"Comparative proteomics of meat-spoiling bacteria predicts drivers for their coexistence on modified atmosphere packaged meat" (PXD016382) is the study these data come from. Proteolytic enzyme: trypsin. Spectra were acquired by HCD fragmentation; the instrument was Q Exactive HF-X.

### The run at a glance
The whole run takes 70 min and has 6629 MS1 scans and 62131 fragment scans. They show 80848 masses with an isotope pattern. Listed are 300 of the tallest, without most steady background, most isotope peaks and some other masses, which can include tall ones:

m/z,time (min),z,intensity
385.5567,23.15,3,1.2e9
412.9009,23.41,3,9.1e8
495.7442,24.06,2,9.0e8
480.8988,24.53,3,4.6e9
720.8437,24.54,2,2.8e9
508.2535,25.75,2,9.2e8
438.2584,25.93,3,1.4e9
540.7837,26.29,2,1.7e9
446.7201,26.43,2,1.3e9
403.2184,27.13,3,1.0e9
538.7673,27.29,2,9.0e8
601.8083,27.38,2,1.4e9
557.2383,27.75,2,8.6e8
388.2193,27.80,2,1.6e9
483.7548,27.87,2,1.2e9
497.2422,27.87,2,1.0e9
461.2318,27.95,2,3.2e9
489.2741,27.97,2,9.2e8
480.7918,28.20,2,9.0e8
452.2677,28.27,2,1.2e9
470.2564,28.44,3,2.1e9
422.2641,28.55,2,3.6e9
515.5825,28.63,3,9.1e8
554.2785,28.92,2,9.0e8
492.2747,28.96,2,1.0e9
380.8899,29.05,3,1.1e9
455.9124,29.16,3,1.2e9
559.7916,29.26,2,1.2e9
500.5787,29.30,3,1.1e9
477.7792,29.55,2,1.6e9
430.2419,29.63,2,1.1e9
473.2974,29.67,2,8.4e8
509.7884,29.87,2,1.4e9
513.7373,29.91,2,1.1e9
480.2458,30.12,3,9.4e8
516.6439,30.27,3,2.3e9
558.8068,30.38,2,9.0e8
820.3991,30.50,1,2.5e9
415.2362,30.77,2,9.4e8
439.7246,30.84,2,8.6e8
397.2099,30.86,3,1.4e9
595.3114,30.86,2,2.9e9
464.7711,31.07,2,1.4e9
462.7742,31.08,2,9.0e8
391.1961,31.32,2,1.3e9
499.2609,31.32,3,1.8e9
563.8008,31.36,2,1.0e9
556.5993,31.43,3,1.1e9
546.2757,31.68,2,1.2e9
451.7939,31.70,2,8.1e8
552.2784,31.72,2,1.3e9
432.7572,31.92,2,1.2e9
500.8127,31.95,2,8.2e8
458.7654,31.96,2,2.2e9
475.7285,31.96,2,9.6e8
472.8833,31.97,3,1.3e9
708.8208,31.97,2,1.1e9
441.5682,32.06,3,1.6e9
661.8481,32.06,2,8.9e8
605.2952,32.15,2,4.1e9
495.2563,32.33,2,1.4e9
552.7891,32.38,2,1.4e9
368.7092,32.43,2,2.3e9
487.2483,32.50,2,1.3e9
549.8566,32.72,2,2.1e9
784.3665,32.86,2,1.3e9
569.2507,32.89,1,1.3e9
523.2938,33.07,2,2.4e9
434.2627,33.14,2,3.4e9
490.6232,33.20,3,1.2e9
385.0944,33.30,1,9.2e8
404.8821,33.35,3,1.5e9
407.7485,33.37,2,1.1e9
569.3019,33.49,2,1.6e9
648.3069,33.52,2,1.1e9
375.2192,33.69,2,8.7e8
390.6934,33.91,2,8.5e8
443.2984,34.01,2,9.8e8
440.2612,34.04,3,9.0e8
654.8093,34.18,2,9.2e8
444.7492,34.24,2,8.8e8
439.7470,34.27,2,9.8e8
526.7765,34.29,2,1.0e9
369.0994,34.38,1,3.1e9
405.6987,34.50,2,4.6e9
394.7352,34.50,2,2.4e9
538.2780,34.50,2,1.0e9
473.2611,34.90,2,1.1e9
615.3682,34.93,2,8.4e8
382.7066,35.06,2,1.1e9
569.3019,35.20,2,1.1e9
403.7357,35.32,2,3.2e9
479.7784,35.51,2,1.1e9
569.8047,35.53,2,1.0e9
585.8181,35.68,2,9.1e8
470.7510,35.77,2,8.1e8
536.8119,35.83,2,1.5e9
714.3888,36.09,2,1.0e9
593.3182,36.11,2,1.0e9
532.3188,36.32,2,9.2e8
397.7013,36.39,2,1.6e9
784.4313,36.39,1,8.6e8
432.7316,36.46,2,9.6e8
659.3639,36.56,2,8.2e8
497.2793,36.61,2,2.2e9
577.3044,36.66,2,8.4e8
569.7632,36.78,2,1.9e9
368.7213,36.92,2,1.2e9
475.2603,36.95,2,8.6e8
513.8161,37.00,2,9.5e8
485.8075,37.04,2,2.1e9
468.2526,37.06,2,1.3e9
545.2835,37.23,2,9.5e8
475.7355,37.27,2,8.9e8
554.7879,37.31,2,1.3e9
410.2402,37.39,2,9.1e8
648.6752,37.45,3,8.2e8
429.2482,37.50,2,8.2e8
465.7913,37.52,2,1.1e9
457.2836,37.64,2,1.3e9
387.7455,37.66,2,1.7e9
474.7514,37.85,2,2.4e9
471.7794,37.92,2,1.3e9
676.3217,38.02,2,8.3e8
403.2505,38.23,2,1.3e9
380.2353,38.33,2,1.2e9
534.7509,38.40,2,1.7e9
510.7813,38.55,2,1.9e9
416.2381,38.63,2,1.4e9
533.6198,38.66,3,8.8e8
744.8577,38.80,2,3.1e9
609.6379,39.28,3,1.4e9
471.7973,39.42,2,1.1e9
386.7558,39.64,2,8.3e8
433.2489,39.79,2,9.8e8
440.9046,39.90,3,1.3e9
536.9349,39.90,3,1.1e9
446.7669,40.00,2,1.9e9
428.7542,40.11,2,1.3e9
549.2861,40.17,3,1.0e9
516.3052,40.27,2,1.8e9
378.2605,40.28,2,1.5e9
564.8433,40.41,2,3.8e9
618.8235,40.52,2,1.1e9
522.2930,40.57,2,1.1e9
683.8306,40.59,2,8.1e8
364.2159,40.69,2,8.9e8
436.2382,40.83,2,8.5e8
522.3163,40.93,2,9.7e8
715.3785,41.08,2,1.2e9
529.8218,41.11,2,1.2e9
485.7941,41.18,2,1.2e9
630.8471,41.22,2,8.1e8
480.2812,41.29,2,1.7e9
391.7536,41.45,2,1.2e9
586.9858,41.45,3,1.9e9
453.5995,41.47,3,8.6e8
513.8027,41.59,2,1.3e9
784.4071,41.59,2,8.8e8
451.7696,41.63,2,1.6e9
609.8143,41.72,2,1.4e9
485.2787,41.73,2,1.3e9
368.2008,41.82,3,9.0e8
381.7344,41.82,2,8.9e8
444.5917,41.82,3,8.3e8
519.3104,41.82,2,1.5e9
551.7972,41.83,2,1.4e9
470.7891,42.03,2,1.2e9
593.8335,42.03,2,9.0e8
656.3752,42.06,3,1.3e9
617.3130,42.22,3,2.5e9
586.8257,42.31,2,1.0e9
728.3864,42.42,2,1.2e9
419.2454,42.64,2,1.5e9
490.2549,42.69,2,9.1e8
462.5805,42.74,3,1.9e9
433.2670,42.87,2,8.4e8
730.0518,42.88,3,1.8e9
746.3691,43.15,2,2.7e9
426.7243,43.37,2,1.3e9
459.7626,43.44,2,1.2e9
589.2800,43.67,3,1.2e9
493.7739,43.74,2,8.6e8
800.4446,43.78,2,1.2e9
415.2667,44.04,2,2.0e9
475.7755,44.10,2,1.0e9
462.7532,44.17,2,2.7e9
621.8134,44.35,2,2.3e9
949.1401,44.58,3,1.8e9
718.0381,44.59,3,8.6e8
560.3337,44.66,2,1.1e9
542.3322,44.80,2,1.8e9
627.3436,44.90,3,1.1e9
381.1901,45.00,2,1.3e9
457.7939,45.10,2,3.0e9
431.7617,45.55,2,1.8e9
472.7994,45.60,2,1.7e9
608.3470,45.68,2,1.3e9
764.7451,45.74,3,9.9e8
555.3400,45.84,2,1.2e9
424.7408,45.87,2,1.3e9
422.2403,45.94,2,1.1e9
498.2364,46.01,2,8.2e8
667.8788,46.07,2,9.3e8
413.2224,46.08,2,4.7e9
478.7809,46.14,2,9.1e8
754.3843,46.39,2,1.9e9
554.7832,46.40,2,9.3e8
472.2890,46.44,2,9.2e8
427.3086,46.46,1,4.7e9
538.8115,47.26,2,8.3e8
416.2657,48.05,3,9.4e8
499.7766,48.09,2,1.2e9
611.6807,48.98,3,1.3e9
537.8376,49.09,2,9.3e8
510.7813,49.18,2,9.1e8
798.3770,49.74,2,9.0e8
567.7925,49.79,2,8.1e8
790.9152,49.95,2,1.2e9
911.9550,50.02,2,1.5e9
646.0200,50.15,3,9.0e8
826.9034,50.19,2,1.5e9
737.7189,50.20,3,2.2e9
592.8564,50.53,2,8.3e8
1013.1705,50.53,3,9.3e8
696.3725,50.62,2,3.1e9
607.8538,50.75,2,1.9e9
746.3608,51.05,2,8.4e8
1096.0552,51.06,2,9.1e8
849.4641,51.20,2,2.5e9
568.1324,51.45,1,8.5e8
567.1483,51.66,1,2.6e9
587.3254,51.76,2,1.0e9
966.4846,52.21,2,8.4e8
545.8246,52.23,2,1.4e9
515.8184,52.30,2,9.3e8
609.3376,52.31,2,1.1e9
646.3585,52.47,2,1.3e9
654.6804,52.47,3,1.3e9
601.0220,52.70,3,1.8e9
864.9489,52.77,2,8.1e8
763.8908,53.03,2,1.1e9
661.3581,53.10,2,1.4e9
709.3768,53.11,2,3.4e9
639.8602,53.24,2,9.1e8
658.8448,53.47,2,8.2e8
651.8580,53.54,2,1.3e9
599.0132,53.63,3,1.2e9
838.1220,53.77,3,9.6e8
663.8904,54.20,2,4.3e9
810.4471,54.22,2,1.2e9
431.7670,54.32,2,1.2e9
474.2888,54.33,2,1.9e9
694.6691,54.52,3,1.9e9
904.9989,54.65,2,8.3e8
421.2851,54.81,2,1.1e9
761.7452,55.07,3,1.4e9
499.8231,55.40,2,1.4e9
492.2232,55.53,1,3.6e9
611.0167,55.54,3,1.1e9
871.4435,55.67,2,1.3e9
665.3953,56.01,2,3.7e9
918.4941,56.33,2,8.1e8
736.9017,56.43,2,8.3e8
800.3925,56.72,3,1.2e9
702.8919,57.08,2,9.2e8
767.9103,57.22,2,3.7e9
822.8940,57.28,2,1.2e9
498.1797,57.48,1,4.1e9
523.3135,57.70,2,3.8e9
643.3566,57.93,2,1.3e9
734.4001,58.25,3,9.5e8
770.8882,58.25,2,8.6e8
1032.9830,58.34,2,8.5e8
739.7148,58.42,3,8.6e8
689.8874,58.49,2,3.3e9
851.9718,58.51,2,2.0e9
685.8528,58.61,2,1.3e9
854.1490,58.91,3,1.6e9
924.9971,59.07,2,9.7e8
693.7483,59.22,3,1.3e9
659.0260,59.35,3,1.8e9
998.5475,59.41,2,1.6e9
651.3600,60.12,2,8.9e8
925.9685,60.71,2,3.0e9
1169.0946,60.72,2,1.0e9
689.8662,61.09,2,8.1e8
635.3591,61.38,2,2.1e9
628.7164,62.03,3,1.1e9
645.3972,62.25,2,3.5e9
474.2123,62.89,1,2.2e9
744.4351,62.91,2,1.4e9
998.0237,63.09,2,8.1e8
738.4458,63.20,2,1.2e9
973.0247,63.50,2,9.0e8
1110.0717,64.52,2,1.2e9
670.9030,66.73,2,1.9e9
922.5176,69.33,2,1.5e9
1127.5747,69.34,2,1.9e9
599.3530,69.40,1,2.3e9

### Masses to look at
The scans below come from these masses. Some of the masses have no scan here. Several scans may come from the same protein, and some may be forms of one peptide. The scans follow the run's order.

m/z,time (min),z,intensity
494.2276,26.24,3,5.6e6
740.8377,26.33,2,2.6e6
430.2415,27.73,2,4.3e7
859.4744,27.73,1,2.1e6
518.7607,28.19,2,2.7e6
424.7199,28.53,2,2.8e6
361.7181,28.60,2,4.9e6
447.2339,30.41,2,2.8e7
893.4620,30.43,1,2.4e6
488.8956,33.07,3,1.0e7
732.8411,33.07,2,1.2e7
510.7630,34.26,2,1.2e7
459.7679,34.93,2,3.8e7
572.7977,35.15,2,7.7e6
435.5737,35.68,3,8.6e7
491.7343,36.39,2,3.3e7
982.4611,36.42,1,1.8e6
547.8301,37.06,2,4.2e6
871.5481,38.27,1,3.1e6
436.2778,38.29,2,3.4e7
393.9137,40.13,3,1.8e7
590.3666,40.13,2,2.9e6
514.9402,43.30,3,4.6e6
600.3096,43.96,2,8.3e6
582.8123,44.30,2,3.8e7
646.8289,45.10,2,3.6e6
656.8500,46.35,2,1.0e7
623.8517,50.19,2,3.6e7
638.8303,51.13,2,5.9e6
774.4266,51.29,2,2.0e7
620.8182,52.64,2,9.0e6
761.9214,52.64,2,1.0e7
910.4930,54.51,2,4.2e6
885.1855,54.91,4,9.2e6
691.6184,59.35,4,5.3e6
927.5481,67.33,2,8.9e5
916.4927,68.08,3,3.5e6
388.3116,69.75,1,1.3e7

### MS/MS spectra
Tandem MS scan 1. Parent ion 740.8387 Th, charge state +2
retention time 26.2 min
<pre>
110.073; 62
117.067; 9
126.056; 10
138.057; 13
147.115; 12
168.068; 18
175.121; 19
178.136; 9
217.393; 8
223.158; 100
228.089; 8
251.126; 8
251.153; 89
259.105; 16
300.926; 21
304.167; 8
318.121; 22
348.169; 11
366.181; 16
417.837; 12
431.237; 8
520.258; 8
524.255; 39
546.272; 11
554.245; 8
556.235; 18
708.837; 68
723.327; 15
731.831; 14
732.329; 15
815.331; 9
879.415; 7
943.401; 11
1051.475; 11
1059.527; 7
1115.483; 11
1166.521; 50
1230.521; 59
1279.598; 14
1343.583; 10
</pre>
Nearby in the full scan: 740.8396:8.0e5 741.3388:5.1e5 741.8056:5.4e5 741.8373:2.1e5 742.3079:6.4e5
Annotation: 110.073 is imm. H, 175.121 is y1, 223.158 is a2, 251.153 is b2, 304.167 is y2, 348.169 is b3-H2O, 366.181 is b3, 520.258 is b5-H2O, 708.837 is parent-CH4SO++, 731.831 is parent-H2O++, 732.329 is parent-NH3++, 815.331 is y6, 943.401 is y7, 1115.483 is y9, 1166.521 is y10-CH4SO, 1230.521 is y10, 1279.598 is y11-CH4SO, 1343.583 is y11
Best hit: HIDTAQSYM[+15.9949]NER (prob. 99%)

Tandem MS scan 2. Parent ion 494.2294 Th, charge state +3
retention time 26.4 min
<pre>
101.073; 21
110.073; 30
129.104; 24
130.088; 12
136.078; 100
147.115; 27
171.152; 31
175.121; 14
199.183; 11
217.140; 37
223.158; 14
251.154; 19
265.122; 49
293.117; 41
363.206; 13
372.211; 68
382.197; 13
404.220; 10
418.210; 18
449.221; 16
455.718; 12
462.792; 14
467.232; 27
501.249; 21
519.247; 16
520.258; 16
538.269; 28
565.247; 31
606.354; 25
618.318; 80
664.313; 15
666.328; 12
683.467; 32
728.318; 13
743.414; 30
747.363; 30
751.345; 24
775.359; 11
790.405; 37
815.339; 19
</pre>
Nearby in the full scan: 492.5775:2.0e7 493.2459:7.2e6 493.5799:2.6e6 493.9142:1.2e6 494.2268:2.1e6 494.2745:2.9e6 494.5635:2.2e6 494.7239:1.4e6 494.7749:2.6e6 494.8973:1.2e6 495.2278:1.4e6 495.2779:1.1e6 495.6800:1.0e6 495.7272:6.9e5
Same neutral mass as scan 1, in a different charge state and at about the same time. Shared peaks include scan 1's b2, y1 and y6.
Annotation: 101.073 is imm. Q, 110.073 is imm. H, 136.078 is imm. Y, 175.121 is y1, 223.158 is a2, 251.154 is b2, 418.210 is y3, 449.221 is b4-H2O, 467.232 is b4, 501.249 is y4-CH4SO, 520.258 is b5-H2O, 538.269 is b5, 565.247 is y4, 664.313 is y5-CH4SO, 666.328 is b6, 728.318 is y5, 751.345 is y6-CH4SO, 815.339 is y6
Best hit: HIDTAQSYM[+15.9949]NER (prob. 99%)

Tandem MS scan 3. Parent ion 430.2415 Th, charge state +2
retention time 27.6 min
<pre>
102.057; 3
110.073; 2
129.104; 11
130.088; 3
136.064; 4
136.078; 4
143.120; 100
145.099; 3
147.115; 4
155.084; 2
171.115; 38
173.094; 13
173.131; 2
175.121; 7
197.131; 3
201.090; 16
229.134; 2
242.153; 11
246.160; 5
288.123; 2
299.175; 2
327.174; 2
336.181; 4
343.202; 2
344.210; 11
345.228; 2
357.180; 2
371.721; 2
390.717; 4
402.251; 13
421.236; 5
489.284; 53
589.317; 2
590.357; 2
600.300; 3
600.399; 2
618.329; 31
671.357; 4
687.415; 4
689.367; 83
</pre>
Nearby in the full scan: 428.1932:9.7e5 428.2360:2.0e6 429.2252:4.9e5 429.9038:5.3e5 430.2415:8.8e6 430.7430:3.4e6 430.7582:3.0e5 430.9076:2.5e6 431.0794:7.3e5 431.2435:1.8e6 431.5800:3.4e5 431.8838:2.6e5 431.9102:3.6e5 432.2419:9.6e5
Annotation: 102.057 is imm. E, 143.120 is a2, 171.115 is b2, 173.094 is internal AE-CO, 175.121 is y1, 201.090 is internal AE, 229.134 is y2-NH3, 242.153 is b3, 246.160 is y2, 288.123 is internal AES, 336.181 is y7-H2O++, 345.228 is y3, 402.251 is y4, 421.236 is parent-H2O++, 489.284 is y5, 618.329 is y6, 671.357 is y7-H2O, 689.367 is y7
Best hit: GIAESGVAR (prob. 99%)

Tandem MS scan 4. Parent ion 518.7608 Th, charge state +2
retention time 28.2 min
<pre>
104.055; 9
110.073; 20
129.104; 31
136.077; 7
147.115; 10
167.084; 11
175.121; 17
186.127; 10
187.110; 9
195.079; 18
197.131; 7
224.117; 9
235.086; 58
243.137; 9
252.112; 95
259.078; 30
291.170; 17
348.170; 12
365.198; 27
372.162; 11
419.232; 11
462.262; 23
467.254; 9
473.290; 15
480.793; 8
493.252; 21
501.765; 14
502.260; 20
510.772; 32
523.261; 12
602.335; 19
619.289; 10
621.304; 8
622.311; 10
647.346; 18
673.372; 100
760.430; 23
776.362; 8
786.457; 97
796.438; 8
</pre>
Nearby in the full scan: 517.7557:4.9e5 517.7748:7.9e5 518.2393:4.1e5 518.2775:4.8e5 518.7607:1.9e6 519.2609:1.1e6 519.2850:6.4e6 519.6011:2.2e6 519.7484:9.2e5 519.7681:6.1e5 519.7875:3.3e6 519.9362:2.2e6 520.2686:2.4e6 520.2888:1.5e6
Annotation: 104.055 is imm. M, 129.104 is y1-H2O, 147.115 is y1, 186.127 is y2-H2O, 187.110 is y2-NH3, 259.078 is b2-H2O, 291.170 is y3, 372.162 is b3-H2O, 419.232 is y4, 647.346 is y6, 760.430 is y7
Best hit: EM[+15.9949]LEVQSGK (prob. 99%)
Probable second peptide in the scan: NHLAEANLR, 2+, precursor 519.29. Ions: 175.121 is y1, 252.112 is b2, 365.198 is b3, 473.290 is y4, 602.335 is y5, 673.372 is y6, 786.457 is y7

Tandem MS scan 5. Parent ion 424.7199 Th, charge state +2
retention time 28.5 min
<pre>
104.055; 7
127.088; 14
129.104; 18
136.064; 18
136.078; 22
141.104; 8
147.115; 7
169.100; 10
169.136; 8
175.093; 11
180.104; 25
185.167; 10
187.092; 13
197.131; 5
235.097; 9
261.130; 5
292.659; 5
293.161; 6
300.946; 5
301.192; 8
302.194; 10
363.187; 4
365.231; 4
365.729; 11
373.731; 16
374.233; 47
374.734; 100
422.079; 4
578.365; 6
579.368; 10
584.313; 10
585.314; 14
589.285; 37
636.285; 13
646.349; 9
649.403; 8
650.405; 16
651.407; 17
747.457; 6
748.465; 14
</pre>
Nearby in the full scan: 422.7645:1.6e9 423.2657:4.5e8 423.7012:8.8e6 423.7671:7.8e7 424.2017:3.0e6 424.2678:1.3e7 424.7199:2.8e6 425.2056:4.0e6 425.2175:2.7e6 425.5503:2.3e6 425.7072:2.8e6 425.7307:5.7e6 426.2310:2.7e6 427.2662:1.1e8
Annotation: 104.055 is imm. M, 147.115 is y1, 175.093 is a2, 646.349 is y5
Best hit: AMEELQK (prob. 90%)

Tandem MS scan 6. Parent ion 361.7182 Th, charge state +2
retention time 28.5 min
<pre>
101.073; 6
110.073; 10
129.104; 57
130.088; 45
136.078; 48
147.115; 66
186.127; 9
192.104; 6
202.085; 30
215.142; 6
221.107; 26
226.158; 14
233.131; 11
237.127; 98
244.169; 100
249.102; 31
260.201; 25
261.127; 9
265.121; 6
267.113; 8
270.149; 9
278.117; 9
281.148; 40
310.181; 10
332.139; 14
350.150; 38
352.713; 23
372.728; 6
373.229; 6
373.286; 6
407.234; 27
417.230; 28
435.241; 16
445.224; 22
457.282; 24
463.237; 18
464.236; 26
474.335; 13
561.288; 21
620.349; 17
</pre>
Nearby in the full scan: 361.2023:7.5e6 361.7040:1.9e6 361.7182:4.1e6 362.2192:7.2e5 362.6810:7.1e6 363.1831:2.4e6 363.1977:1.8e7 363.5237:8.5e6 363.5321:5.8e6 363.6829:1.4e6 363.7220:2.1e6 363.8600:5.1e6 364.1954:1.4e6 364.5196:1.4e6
Annotation: no assignments
Best hit: unassigned

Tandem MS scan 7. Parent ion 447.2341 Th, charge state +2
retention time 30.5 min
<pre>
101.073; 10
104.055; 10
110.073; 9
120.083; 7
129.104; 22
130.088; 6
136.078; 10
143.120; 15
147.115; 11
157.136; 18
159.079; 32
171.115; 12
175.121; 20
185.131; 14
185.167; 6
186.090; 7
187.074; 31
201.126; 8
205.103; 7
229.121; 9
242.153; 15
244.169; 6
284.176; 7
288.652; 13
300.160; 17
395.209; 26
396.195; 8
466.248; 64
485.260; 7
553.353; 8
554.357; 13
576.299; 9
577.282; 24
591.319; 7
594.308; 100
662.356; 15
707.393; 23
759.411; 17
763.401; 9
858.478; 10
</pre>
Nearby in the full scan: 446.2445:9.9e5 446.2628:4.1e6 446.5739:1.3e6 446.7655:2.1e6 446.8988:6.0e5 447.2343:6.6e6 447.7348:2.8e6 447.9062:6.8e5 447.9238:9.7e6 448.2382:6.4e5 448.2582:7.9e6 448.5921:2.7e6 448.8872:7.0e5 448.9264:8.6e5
Annotation: 101.073 is imm. Q, 136.078 is imm. Y, 157.136 is internal AI-CO, 159.079 is a2, 175.121 is y1, 185.131 is internal AI, 187.074 is b2, 242.153 is internal IQ, 300.160 is b3, 395.209 is y3, 466.248 is y4, 577.282 is y5-NH3, 594.308 is y5, 707.393 is y6
Best hit: DAIQAGYR (prob. 99%)

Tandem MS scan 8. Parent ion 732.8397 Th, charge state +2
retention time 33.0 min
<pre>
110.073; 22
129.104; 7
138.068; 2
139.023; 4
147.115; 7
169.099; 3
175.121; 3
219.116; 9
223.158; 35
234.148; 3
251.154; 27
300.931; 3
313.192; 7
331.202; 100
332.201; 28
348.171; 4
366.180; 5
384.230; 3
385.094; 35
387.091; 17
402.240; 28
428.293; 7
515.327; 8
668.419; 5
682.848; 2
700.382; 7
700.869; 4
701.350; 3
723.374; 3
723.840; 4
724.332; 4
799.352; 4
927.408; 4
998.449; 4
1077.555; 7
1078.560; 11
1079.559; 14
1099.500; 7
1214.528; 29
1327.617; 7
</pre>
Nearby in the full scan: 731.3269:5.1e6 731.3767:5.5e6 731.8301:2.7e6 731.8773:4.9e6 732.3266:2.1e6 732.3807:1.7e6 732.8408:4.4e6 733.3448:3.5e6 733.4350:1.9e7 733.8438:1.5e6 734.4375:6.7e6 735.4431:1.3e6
Compared with scan 1, the neutral mass is about 16.00 Da lighter. The peaks in common include scan 1's b2, b3 and y1. Moved by the same mass: that scan's y6 to 799.352, y7 to 927.408, y9 to 1099.500, y10 to 1214.528.
Annotation: 110.073 is imm. H, 175.121 is y1, 223.158 is a2, 251.154 is b2, 348.171 is b3-H2O, 366.180 is b3, 723.840 is parent-H2O++, 724.332 is parent-NH3++, 799.352 is y6, 927.408 is y7, 998.449 is y8, 1099.500 is y9, 1214.528 is y10, 1327.617 is y11
Best hit: HIDTAQSYMNER (prob. 99%)

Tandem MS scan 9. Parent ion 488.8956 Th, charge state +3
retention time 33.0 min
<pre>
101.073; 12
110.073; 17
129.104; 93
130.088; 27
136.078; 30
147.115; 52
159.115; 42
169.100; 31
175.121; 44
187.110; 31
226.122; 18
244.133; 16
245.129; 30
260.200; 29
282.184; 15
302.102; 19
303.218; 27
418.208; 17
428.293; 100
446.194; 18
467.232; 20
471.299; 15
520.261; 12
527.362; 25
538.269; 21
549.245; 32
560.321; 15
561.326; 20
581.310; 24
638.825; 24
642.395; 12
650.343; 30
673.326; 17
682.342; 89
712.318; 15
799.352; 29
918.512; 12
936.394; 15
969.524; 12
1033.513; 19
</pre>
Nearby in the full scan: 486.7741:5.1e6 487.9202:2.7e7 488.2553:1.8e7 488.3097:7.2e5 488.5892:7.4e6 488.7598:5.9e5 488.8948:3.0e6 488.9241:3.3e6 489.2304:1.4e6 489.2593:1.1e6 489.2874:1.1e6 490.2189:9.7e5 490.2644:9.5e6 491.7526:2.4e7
Against scan 2, this peptide measures about 16.00 Da lighter. The peaks in common include scan 2's b4, b5, y1 and y3. Moved by the same mass: that scan's y5 to 712.318, y6 to 799.352.
Annotation: 101.073 is imm. Q, 110.073 is imm. H, 136.078 is imm. Y, 175.121 is y1, 418.208 is y3, 467.232 is b4, 520.261 is b5-H2O, 538.269 is b5, 712.318 is y5, 799.352 is y6
Best hit: HIDTAQSYMNER (prob. 99%)
Probable second peptide in the scan: VSDKDGAM[+15.9949]DVPAIK, 3+, precursor 487.92. Ions: 147.115 is y1, 187.110 is b2, 260.200 is y2, 428.293 is y4, 527.362 is y5, 642.395 is y6, 673.326 is b7

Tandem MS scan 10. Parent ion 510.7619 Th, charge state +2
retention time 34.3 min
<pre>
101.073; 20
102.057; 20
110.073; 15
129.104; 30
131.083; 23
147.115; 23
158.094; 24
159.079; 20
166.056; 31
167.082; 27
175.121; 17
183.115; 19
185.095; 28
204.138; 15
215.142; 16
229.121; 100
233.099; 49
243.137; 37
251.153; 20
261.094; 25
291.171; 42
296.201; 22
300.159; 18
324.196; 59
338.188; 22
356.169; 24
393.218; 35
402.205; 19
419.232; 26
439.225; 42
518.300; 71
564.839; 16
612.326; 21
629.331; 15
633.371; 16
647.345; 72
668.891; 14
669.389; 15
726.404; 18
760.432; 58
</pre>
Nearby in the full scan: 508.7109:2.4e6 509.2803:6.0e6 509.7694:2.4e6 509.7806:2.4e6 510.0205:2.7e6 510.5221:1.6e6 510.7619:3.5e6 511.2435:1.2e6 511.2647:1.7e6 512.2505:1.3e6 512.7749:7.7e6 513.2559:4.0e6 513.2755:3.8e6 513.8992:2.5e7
Compared with scan 4, this peptide measures about 16.00 Da lighter. The peaks in common include scan 4's y1, y3, y4, y6 and y7.
Annotation: 101.073 is imm. Q, 102.057 is a1, 129.104 is y1-H2O, 147.115 is y1, 204.138 is y2, 233.099 is a2, 261.094 is b2, 291.171 is y3, 356.169 is b3-H2O, 402.205 is y4-NH3, 419.232 is y4, 518.300 is y5, 629.331 is y6-H2O, 647.345 is y6, 760.432 is y7
Best hit: EMLEVQSGK (prob. 99%)

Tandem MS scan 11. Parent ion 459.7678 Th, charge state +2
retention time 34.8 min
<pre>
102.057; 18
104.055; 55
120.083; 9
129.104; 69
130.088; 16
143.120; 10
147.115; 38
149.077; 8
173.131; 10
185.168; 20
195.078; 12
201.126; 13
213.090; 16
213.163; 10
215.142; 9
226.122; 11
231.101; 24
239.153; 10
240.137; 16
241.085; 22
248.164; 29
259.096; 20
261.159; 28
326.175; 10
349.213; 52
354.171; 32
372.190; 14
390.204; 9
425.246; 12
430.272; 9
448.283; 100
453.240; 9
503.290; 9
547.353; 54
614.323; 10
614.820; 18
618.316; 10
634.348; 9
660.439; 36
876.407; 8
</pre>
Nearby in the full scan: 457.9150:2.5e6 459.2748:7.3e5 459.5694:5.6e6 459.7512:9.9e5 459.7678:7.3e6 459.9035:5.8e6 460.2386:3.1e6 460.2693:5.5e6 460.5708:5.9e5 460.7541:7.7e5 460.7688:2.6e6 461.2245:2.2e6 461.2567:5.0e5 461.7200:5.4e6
Annotation: 102.057 is a1, 129.104 is y1-H2O, 130.088 is y1-NH3, 147.115 is y1, 173.131 is internal VT-CO, 185.168 is internal LV-CO, 201.126 is internal VT, 213.163 is internal LV, 231.101 is a2, 241.085 is b2-H2O, 248.164 is y2, 259.096 is b2, 349.213 is y3, 354.171 is b3-H2O, 430.272 is y4-H2O, 448.283 is y4, 453.240 is b4-H2O, 547.353 is y5, 660.439 is y6
Best hit: EELVVTTK (prob. 99%)
Probable second peptide in the scan: MQKLEEDLENK, 3+, precursor 459.57. Ions: 261.159 is y2, 390.204 is y3, 503.290 is y4, 618.316 is y5, 876.407 is y7

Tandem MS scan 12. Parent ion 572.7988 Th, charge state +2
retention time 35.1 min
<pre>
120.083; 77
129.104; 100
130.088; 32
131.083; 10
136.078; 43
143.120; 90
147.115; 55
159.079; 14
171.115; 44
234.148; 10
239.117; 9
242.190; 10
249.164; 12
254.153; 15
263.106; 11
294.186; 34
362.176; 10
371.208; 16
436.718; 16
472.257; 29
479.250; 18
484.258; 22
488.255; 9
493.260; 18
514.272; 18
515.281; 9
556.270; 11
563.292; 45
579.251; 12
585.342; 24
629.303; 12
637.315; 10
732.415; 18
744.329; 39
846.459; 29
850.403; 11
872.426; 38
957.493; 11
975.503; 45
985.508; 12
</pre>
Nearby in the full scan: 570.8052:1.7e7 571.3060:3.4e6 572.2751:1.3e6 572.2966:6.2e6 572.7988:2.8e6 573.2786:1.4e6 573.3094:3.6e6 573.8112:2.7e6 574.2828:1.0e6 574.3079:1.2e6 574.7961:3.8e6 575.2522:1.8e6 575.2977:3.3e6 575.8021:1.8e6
Annotation: 120.083 is imm. F, 130.088 is y1-NH3, 136.078 is imm. Y, 147.115 is y1, 514.272 is b5
Best hit: KPSSNSFSYK (prob. 25%)

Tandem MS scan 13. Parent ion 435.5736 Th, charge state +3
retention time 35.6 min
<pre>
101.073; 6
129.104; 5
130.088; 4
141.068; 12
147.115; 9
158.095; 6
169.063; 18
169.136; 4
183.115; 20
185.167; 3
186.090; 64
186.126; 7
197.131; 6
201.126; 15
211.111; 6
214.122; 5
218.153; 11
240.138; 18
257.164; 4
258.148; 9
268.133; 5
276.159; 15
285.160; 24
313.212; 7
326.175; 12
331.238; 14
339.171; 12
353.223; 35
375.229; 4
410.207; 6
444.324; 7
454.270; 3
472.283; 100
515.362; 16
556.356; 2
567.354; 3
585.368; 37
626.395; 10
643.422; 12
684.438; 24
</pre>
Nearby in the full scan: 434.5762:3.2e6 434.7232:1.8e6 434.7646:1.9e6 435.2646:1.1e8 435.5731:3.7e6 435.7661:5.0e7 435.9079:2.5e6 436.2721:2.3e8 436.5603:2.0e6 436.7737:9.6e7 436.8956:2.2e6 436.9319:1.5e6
Annotation: 130.088 is y1-NH3, 147.115 is y1, 375.229 is y3, 454.270 is y4-H2O, 472.283 is y4, 567.354 is y5-H2O, 585.368 is y5
Best hit: WYQEILPDLK (prob. 90%)

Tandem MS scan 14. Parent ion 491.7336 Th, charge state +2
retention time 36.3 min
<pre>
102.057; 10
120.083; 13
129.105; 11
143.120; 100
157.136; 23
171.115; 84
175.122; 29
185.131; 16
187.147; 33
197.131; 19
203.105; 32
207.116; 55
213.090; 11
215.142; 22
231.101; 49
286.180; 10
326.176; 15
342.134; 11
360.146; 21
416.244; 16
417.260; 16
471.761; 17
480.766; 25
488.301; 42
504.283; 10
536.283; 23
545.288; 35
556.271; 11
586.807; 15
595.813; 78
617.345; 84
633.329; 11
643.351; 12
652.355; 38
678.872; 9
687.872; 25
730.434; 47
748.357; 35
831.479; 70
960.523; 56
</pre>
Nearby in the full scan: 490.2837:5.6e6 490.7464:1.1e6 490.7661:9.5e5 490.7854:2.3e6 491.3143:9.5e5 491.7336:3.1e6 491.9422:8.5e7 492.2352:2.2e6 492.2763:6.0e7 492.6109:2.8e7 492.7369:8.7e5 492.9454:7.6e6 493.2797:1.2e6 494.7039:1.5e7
Annotation: 120.083 is imm. F, 175.122 is y1, 207.116 is a2, 504.283 is y4, 633.329 is y5, 748.357 is y6
Best hit: SFDESIER (prob. 90%)

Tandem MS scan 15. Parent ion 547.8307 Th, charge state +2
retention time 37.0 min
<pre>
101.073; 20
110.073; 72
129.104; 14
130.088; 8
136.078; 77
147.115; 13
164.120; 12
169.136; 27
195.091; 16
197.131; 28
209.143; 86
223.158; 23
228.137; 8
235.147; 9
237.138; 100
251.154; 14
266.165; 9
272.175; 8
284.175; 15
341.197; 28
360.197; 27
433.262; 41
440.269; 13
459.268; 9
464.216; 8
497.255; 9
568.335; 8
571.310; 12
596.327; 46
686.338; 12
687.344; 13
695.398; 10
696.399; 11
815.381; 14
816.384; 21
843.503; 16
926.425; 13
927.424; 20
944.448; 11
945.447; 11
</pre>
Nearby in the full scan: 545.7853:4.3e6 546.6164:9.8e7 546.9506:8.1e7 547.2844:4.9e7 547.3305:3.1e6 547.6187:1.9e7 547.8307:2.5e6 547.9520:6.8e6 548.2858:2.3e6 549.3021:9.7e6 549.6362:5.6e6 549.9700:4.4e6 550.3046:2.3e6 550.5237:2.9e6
Annotation: no assignments
Best hit: unknown

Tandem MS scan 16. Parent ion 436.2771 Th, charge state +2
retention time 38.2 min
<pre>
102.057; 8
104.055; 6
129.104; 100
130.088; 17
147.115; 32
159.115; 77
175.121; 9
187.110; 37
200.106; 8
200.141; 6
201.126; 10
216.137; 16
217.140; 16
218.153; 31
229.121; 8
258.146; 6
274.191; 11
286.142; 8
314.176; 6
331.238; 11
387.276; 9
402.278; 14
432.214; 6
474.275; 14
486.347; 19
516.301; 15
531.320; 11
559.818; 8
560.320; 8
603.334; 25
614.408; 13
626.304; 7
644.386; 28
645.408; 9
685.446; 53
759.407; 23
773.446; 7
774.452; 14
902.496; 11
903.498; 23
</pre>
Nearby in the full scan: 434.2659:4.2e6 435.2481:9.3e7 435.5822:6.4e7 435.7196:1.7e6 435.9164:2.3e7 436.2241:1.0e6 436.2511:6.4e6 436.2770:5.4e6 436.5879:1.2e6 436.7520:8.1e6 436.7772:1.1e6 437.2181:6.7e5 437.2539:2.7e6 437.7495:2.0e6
Annotation: 159.115 is a2, 175.121 is y1, 187.110 is b2, 258.146 is b3, 274.191 is y2, 387.276 is y3, 486.347 is y4, 614.408 is y5, 685.446 is y6
Best hit: SVAQVIVR (prob. 99%)
Probable second peptide in the scan: VSSKEEIEALAK, 3+, precursor 435.25. Ions: 147.115 is y1, 218.153 is y2, 331.238 is y3, 402.278 is y4, 531.320 is y5, 773.446 is y7, 902.496 is y8

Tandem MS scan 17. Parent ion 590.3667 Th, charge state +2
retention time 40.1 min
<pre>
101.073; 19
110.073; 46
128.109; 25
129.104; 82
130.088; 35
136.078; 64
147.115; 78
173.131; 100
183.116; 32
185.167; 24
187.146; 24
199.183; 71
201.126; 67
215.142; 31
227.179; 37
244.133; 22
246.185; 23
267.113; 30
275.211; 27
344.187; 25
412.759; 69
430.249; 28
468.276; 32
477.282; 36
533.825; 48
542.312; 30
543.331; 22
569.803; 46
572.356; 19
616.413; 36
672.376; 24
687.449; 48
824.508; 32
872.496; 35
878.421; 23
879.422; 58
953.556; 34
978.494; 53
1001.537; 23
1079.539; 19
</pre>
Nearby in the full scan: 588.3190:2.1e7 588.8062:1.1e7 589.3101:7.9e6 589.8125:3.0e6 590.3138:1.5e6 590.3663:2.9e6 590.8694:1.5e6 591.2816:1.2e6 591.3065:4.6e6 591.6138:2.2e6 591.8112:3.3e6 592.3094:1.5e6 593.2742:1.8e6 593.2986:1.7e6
Annotation: 110.073 is imm. H, 129.104 is y1-H2O, 130.088 is y1-NH3, 147.115 is y1, 199.183 is a2, 227.179 is b2, 246.185 is y2, 412.759 is y8++, 468.276 is y9-H2O++, 477.282 is y9++, 533.825 is y10++, 616.413 is y6, 687.449 is y7, 824.508 is y8, 953.556 is y9
Best hit: ILEHAGVLTVK (prob. 99%)

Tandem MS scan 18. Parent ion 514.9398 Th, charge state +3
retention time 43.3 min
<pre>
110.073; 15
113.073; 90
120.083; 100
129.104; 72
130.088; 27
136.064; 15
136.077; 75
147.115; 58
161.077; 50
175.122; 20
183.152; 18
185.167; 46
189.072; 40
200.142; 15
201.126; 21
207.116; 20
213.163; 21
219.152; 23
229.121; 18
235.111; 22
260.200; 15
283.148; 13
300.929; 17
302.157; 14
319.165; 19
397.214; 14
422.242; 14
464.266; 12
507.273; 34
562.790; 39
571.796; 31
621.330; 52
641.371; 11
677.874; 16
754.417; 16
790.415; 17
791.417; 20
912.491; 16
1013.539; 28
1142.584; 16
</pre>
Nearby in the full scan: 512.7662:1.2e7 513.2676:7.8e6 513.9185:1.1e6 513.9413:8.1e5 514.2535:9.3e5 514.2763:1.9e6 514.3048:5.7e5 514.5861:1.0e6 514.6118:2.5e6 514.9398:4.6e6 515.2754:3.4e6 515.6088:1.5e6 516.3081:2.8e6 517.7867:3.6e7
Annotation: 110.073 is imm. H, 129.104 is y1-H2O, 130.088 is y1-NH3, 147.115 is y1, 161.077 is a2, 189.072 is b2, 260.200 is y2, 302.157 is b3, 507.273 is y9++, 562.790 is y10-H2O++, 571.796 is y10++, 621.330 is y11++, 677.874 is y12++, 754.417 is y6, 912.491 is y8, 1013.539 is y9, 1142.584 is y10
Best hit: GMIVETGTHDELLK (prob. 99%)

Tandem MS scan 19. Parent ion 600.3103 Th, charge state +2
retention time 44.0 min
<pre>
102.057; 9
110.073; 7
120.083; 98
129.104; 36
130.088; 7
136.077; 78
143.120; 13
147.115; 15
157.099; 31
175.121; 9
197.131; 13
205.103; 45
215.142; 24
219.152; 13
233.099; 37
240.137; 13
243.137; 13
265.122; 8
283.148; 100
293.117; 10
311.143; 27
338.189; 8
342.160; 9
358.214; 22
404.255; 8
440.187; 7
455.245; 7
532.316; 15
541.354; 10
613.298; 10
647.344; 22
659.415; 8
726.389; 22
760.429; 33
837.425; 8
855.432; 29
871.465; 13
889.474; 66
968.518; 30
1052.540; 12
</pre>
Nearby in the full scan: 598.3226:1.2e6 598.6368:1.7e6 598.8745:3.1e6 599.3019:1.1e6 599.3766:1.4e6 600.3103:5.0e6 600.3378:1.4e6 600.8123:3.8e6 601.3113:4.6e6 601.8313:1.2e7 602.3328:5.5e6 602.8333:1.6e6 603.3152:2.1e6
Annotation: 102.057 is imm. E, 120.083 is imm. F, 129.104 is y1-H2O, 130.088 is y1-NH3, 136.077 is imm. Y, 147.115 is y1, 215.142 is internal EL-CO, 243.137 is internal EL, 265.122 is internal YE-CO, 283.148 is a2, 293.117 is internal YE, 311.143 is b2, 404.255 is y4, 440.187 is b3, 532.316 is y5, 647.344 is y6, 760.429 is y7, 871.465 is y8-H2O, 889.474 is y8, 1052.540 is y9
Best hit: FYELDQGSIK (prob. 99%)

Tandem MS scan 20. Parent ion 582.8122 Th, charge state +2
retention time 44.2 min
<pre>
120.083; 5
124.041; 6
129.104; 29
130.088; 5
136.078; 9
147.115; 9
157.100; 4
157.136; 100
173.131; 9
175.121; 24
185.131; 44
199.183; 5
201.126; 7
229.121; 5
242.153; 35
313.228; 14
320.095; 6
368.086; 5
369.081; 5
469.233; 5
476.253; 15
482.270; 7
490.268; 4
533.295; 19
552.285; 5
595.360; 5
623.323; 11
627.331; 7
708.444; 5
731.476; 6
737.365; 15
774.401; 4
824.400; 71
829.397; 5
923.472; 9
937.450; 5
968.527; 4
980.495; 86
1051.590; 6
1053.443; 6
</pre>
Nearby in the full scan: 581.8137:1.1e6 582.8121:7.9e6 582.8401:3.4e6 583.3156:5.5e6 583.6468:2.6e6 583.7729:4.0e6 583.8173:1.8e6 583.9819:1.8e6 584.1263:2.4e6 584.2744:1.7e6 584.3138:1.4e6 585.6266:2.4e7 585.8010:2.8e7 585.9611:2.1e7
Annotation: 120.083 is imm. F, 129.104 is internal GV-CO, 157.100 is internal GV, 157.136 is a2, 175.121 is y1, 185.131 is b2, 242.153 is b3, 476.253 is y4, 623.323 is y5, 737.365 is y6, 824.400 is y7, 923.472 is y8, 980.495 is y9
Best hit: AIGVSNFSVDR (prob. 99%)

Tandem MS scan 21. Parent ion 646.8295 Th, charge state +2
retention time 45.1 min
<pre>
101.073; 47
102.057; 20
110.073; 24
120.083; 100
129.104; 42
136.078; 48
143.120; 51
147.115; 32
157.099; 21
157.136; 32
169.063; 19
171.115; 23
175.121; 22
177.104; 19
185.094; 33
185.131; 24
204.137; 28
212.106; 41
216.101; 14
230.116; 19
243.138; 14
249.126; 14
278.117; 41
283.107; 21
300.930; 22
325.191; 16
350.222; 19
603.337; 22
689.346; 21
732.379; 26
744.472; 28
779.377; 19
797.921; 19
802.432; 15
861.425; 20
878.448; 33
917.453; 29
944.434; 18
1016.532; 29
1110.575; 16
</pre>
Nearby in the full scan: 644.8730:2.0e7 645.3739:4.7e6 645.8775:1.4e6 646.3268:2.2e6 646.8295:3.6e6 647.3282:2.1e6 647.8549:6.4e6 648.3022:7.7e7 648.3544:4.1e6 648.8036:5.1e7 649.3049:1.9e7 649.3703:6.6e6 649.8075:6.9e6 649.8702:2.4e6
Annotation: 102.057 is imm. E, 120.083 is imm. F, 143.120 is a2, 171.115 is b2, 175.121 is y1, 603.337 is y5, 732.379 is y6, 861.425 is y7
Best hit: LGFNEEAIM[+15.9949]PR (prob. 99%)

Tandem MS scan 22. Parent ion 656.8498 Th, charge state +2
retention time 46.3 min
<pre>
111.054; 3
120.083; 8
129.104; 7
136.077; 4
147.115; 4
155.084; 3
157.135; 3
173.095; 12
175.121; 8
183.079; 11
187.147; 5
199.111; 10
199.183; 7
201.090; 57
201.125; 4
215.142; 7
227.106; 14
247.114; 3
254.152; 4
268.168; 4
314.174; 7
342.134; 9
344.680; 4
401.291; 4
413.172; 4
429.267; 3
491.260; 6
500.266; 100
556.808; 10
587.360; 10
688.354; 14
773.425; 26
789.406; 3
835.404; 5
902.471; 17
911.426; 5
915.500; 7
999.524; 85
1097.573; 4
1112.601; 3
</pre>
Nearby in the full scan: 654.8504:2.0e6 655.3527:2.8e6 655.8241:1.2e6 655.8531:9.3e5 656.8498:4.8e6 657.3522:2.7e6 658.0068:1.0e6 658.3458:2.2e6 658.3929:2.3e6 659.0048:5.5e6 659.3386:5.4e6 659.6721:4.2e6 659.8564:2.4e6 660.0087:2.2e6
Annotation: 173.095 is a2, 175.121 is y1, 183.079 is b2-H2O, 199.111 is internal PE-CO, 201.090 is b2, 227.106 is internal PE, 314.174 is b3, 342.134 is internal PED, 401.291 is y3, 413.172 is internal PEDA, 491.260 is y9-H2O++, 500.266 is y9++, 556.808 is y10++, 587.360 is y5, 773.425 is y7, 902.471 is y8, 999.524 is y9, 1112.601 is y10
Best hit: EALPEDAGEIIR (prob. 99%)

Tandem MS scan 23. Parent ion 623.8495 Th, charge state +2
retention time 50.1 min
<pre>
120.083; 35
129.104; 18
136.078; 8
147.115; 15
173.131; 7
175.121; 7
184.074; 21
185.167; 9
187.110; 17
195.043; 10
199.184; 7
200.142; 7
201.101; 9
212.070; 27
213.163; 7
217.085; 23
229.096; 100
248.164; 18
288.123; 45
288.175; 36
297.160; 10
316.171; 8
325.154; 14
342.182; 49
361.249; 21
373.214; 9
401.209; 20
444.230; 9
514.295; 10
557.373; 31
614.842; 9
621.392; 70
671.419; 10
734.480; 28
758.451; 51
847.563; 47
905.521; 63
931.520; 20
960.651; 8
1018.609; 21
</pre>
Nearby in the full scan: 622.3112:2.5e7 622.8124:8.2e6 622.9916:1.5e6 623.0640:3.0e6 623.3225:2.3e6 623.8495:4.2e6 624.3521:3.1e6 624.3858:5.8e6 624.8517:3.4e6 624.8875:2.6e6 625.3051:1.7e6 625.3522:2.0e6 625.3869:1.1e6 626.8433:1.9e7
Annotation: 120.083 is imm. F, 129.104 is y1-H2O, 147.115 is y1, 185.167 is internal VL-CO, 201.101 is a2, 212.070 is b2-NH3, 213.163 is internal VL, 229.096 is b2, 248.164 is y2, 325.154 is b3-NH3, 342.182 is b3, 361.249 is y3, 557.373 is y5, 614.842 is parent-H2O++, 671.419 is y6, 758.451 is y7, 905.521 is y8, 1018.609 is y9
Best hit: NNLFSNPVLTK (prob. 99%)

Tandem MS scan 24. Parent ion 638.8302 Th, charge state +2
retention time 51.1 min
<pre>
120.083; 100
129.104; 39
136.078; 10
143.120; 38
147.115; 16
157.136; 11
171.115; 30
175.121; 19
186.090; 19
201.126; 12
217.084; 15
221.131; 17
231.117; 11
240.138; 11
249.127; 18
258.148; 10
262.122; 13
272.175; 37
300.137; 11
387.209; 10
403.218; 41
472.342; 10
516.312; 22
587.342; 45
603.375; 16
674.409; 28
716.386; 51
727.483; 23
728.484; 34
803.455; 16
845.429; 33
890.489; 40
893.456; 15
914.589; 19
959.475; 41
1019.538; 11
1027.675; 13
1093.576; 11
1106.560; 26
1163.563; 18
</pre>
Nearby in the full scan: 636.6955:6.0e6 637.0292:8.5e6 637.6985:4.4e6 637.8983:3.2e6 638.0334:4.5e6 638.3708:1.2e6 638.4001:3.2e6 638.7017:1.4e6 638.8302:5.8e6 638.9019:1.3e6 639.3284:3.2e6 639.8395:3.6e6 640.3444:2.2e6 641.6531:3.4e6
Against scan 21, this peptide measures about 16.00 Da lighter. The peaks in common include that scan's b2 and y1. Shifted by that mass: that scan's y5 to 587.342, y6 to 716.386, y7 to 845.429.
Annotation: 120.083 is imm. F, 143.120 is a2, 171.115 is b2, 175.121 is y1, 262.122 is internal FN, 272.175 is y2, 403.218 is y3, 587.342 is y5, 716.386 is y6, 845.429 is y7, 959.475 is y8, 1163.563 is y10
Best hit: LGFNEEAIMPR (prob. 99%)
Probable second peptide in the scan: GLSESEAMAIIR, 2+, precursor 638.84. Ions: 258.148 is b3, 603.375 is y5, 674.409 is y6, 803.455 is y7, 890.489 is y8, 1019.538 is y9, 1106.560 is y10

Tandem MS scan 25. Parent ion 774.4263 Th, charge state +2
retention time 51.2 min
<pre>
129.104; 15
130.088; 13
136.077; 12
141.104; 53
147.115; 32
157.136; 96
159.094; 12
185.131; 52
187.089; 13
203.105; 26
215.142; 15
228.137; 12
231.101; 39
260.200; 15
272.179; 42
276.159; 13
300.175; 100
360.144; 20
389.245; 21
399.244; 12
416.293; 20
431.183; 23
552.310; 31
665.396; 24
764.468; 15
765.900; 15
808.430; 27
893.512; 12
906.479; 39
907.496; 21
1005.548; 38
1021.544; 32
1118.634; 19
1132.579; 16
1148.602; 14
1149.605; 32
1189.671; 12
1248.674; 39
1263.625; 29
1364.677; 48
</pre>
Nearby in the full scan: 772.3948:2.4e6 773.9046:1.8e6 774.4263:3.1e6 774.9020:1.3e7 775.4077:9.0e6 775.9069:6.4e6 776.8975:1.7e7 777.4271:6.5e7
Annotation: 129.104 is y1-H2O, 130.088 is y1-NH3, 136.077 is imm. Y, 147.115 is y1, 159.094 is imm. W, 260.200 is y2, 272.179 is a2, 300.175 is b2, 399.244 is b3, 416.293 is y4, 808.430 is y7, 907.496 is y8, 1021.544 is y9, 1132.579 is y10-NH3, 1149.605 is y10, 1248.674 is y11
Best hit: IWVQNVNYDGVIK (prob. 99%)
Probable second peptide in the scan: TEEALVNQDAFALK, 2+, precursor 774.91. Ions: 231.101 is b2, 360.144 is b3, 431.183 is b4, 906.479 is y8, 1005.548 is y9, 1118.634 is y10, 1189.671 is y11

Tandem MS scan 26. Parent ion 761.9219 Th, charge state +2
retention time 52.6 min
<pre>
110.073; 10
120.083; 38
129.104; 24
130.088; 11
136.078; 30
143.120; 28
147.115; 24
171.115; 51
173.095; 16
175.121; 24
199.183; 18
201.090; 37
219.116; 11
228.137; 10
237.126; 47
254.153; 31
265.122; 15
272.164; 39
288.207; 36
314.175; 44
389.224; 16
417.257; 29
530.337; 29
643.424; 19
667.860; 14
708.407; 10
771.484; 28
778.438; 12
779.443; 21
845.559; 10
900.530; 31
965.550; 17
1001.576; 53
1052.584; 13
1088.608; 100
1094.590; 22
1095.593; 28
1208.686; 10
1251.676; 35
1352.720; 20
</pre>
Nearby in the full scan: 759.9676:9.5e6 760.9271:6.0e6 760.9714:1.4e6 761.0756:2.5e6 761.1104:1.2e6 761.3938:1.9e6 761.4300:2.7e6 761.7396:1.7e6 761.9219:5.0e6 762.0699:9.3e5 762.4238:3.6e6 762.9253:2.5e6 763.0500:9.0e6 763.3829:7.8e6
Annotation: 136.078 is imm. Y, 143.120 is a2, 171.115 is b2, 173.095 is internal AT, 175.121 is y1, 237.126 is internal TY-CO, 254.153 is b3-H2O, 265.122 is internal TY, 272.164 is b3, 288.207 is y2, 530.337 is y4, 643.424 is y5, 667.860 is y11-H2O++, 771.484 is y6, 900.530 is y7, 1001.576 is y8, 1088.608 is y9, 1251.676 is y10, 1352.720 is y11
Best hit: VATYSTEQLLEIR (prob. 99%)

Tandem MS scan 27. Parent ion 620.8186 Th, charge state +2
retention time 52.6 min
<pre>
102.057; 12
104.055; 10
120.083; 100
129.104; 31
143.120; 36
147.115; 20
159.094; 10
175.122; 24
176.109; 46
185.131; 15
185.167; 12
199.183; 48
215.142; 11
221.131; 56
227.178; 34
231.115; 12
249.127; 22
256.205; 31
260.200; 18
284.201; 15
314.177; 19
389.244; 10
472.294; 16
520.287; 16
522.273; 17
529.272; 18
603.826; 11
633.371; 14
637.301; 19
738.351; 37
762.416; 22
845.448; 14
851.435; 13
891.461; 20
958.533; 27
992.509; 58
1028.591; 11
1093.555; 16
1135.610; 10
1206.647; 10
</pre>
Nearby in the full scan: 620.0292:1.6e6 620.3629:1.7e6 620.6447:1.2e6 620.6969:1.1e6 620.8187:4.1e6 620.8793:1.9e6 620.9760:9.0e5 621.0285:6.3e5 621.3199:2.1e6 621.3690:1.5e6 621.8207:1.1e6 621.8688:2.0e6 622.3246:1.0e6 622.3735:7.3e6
Annotation: 102.057 is imm. E, 104.055 is imm. M, 120.083 is imm. F, 129.104 is y1-H2O, 147.115 is y1, 221.131 is a2, 231.115 is b2-H2O, 249.127 is b2, 260.200 is y2, 389.244 is y3, 520.287 is y4, 633.371 is y5, 762.416 is y6, 891.461 is y7, 992.509 is y8, 1093.555 is y9
Best hit: FTTEELMELK (prob. 99%)

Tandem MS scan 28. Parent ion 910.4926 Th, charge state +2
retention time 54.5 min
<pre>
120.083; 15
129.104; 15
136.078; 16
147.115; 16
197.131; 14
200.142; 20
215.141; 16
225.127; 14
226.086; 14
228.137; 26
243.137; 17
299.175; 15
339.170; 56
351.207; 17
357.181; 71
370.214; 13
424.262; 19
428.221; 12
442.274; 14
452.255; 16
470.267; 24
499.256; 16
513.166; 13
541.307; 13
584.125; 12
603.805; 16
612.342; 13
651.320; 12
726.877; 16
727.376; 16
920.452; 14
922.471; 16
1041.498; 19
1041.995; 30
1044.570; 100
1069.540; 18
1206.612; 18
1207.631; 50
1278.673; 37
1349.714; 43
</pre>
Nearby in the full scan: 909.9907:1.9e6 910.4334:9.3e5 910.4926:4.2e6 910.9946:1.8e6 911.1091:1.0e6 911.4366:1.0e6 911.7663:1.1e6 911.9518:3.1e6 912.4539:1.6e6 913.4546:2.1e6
Annotation: no assignments
Best hit: no peptide assigned

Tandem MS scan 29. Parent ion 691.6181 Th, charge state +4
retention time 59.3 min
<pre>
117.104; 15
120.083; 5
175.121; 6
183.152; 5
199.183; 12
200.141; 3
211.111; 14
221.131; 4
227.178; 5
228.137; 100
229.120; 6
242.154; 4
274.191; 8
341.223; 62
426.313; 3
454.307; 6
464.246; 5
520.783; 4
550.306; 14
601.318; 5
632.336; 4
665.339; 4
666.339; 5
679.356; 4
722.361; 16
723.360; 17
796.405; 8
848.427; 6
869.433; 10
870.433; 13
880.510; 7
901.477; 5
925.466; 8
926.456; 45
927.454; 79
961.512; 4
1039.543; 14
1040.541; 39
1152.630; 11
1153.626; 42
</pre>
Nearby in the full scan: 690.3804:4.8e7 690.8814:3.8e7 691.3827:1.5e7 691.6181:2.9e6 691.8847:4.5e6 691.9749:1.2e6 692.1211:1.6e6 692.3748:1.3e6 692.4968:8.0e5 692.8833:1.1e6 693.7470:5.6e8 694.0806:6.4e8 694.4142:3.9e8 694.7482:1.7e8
Annotation: 120.083 is imm. F, 175.121 is y1, 221.131 is a2, 520.783 is b9-H2O++, 601.318 is y16+++, 679.356 is y12++, 796.405 is y14++, 848.427 is b7, 880.510 is y8, 901.477 is y16++, 961.512 is b8
Best hit: TFDKLNELPLSFFDNTPHGTIISR as its M+1 isotope (prob. 85%)

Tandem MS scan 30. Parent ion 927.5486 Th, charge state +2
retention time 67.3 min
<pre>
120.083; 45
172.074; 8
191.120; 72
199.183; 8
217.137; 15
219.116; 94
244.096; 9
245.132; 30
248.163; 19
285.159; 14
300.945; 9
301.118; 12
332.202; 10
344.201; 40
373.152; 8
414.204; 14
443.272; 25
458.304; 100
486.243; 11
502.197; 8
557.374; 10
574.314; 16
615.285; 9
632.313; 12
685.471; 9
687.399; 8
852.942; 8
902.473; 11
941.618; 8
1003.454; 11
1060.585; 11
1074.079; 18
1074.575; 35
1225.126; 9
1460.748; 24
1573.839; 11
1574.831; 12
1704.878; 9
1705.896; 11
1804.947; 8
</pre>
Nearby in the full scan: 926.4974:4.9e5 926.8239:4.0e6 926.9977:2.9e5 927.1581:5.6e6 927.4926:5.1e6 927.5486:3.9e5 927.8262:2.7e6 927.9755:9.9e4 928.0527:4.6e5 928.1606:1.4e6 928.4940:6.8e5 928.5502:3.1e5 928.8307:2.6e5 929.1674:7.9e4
Annotation: 199.183 is a2, 941.618 is y9
Best hit: ILESENNILLVALLGDK (prob. 60%)

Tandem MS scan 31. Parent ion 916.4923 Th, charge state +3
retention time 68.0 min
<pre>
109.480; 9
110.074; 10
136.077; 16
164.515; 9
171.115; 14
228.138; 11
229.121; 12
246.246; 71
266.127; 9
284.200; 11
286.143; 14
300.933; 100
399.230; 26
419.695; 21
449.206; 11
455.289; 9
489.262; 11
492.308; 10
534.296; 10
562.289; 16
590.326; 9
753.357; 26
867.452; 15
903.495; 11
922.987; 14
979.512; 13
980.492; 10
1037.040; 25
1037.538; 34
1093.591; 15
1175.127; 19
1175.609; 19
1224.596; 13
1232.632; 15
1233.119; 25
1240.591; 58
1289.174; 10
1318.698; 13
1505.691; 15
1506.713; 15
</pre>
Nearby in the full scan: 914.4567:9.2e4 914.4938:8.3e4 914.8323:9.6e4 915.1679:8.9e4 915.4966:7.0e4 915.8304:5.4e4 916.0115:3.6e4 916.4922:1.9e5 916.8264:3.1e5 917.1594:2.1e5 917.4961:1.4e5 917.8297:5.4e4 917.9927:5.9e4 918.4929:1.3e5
Annotation: 110.074 is imm. H, 136.077 is imm. Y, 171.115 is b2, 229.121 is internal LD, 266.127 is internal HQ, 284.200 is b3, 286.143 is internal GLD, 399.230 is b4, 449.206 is internal GLDY, 455.289 is internal IDLL, 489.262 is y4, 534.296 is a5, 562.289 is b5, 753.357 is y12++, 903.495 is b8, 922.987 is y15++, 1037.040 is y17++, 1037.538 is y17++ isotope, 1093.591 is y18++, 1175.127 is y19++, 1232.632 is y20++, 1240.591 is y10, 1289.174 is y21++, 1505.691 is y12
Best hit: LGLDYIDLLLIHQPYNDVYGAWR (prob. 90%)

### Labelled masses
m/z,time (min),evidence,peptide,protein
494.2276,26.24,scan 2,HIDTAQSYM[+15.9949]NER,Aldo/keto reductase (A0AAW9K415)
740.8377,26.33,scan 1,HIDTAQSYM[+15.9949]NER,Aldo/keto reductase (A0AAW9K415)
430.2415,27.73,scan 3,GIAESGVAR,Aldo/keto reductase (A0AAW9K415)
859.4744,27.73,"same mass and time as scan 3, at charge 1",GIAESGVAR,Aldo/keto reductase (A0AAW9K415)
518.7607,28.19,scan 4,EM[+15.9949]LEVQSGK,FCD domain-containing protein (A0AAW9K8M6)
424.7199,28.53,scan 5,AMEELQK,Aldo/keto reductase (A0AAW9K415)
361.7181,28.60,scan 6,unknown,-
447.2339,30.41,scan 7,DAIQAGYR,Aldo/keto reductase (A0AAW9K415)
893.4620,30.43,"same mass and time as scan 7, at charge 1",DAIQAGYR,Aldo/keto reductase (A0AAW9K415)
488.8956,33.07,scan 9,HIDTAQSYMNER,Aldo/keto reductase (A0AAW9K415)
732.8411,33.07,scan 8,HIDTAQSYMNER,Aldo/keto reductase (A0AAW9K415)
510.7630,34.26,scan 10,EMLEVQSGK,FCD domain-containing protein (A0AAW9K8M6)
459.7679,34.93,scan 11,EELVVTTK,Aldo/keto reductase (A0AAW9K415)
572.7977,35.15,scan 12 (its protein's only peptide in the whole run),KPSSNSFSYK (only a guess),"WxL domain-containing protein (A0A2X0QQR0), if the peptide is right (rests on one peptide)"
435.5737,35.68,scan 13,WYQEILPDLK,FCD domain-containing protein (A0AAW9K8M6)
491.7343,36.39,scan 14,SFDESIER,Aldo/keto reductase (A0AAW9K415)
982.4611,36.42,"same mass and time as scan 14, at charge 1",SFDESIER,Aldo/keto reductase (A0AAW9K415)
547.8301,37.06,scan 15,unknown,-
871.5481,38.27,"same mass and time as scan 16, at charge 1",SVAQVIVR,Aldo/keto reductase (A0AAW9K415)
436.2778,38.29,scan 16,SVAQVIVR,Aldo/keto reductase (A0AAW9K415)
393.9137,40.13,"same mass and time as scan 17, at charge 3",ILEHAGVLTVK,FCD domain-containing protein (A0AAW9K8M6)
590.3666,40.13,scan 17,ILEHAGVLTVK,FCD domain-containing protein (A0AAW9K8M6)
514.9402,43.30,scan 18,GMIVETGTHDELLK,ABC transporter ATP-binding protein (A0AAW9JVR1)
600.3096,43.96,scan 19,FYELDQGSIK,ABC transporter ATP-binding protein (A0AAW9JVR1)
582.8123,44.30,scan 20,AIGVSNFSVDR,Aldo/keto reductase (A0AAW9K415)
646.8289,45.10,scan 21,LGFNEEAIM[+15.9949]PR,GNAT family protein (A0AAW9K350)
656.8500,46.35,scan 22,EALPEDAGEIIR,GNAT family protein (A0AAW9K350)
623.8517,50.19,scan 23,NNLFSNPVLTK,Aldo/keto reductase (A0AAW9K415)
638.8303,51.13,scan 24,LGFNEEAIMPR,GNAT family protein (A0AAW9K350)
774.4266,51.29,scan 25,IWVQNVNYDGVIK,Aldo/keto reductase (A0AAW9K415)
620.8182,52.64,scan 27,FTTEELMELK,FCD domain-containing protein (A0AAW9K8M6)
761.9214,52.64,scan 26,VATYSTEQLLEIR,FCD domain-containing protein (A0AAW9K8M6)
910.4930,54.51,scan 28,unknown,-
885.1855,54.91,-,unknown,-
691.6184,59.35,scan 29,TFDKLNELPLSFFDNTPHGTIISR as its M+1 isotope,ABC transporter ATP-binding protein (A0AAW9JVR1)
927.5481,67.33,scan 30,ILESENNILLVALLGDK (uncertain),"GNAT family protein (A0AAW9K350), if the peptide is right"
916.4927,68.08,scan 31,LGLDYIDLLLIHQPYNDVYGAWR,Aldo/keto reductase (A0AAW9K415)
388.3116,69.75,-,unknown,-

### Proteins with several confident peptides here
- Scans 1, 2, 3, 5, 7, 8, 9, 11, 14, 16, 20, 23, 25 and 31: 11 peptides of Aldo/keto reductase (RAK27_09680, A0AAW9K415). These scans cover residues 33-52, 57-124, 130-140, 190-200 and 208-215 of its 283 residues.
- Scans 4, 10, 13, 17, 26 and 27: 5 peptides of FCD domain-containing protein (RAK27_13080, A0AAW9K8M6). These scans cover residues 52-62, 74-95, 101-110 and 151-160 of its 213 residues.
- Scans 18, 19 and 29: 3 peptides of ABC transporter ATP-binding protein (RAK27_02760, A0AAW9JVR1). These scans cover residues 104-127, 395-404 and 556-569 of its 583 residues.
- Scans 21, 22 and 24: 2 peptides of GNAT family protein (RAK27_10820, A0AAW9K350). These scans cover residues 12-23 and 145-155 of its 177 residues. Scan 30 may belong here too.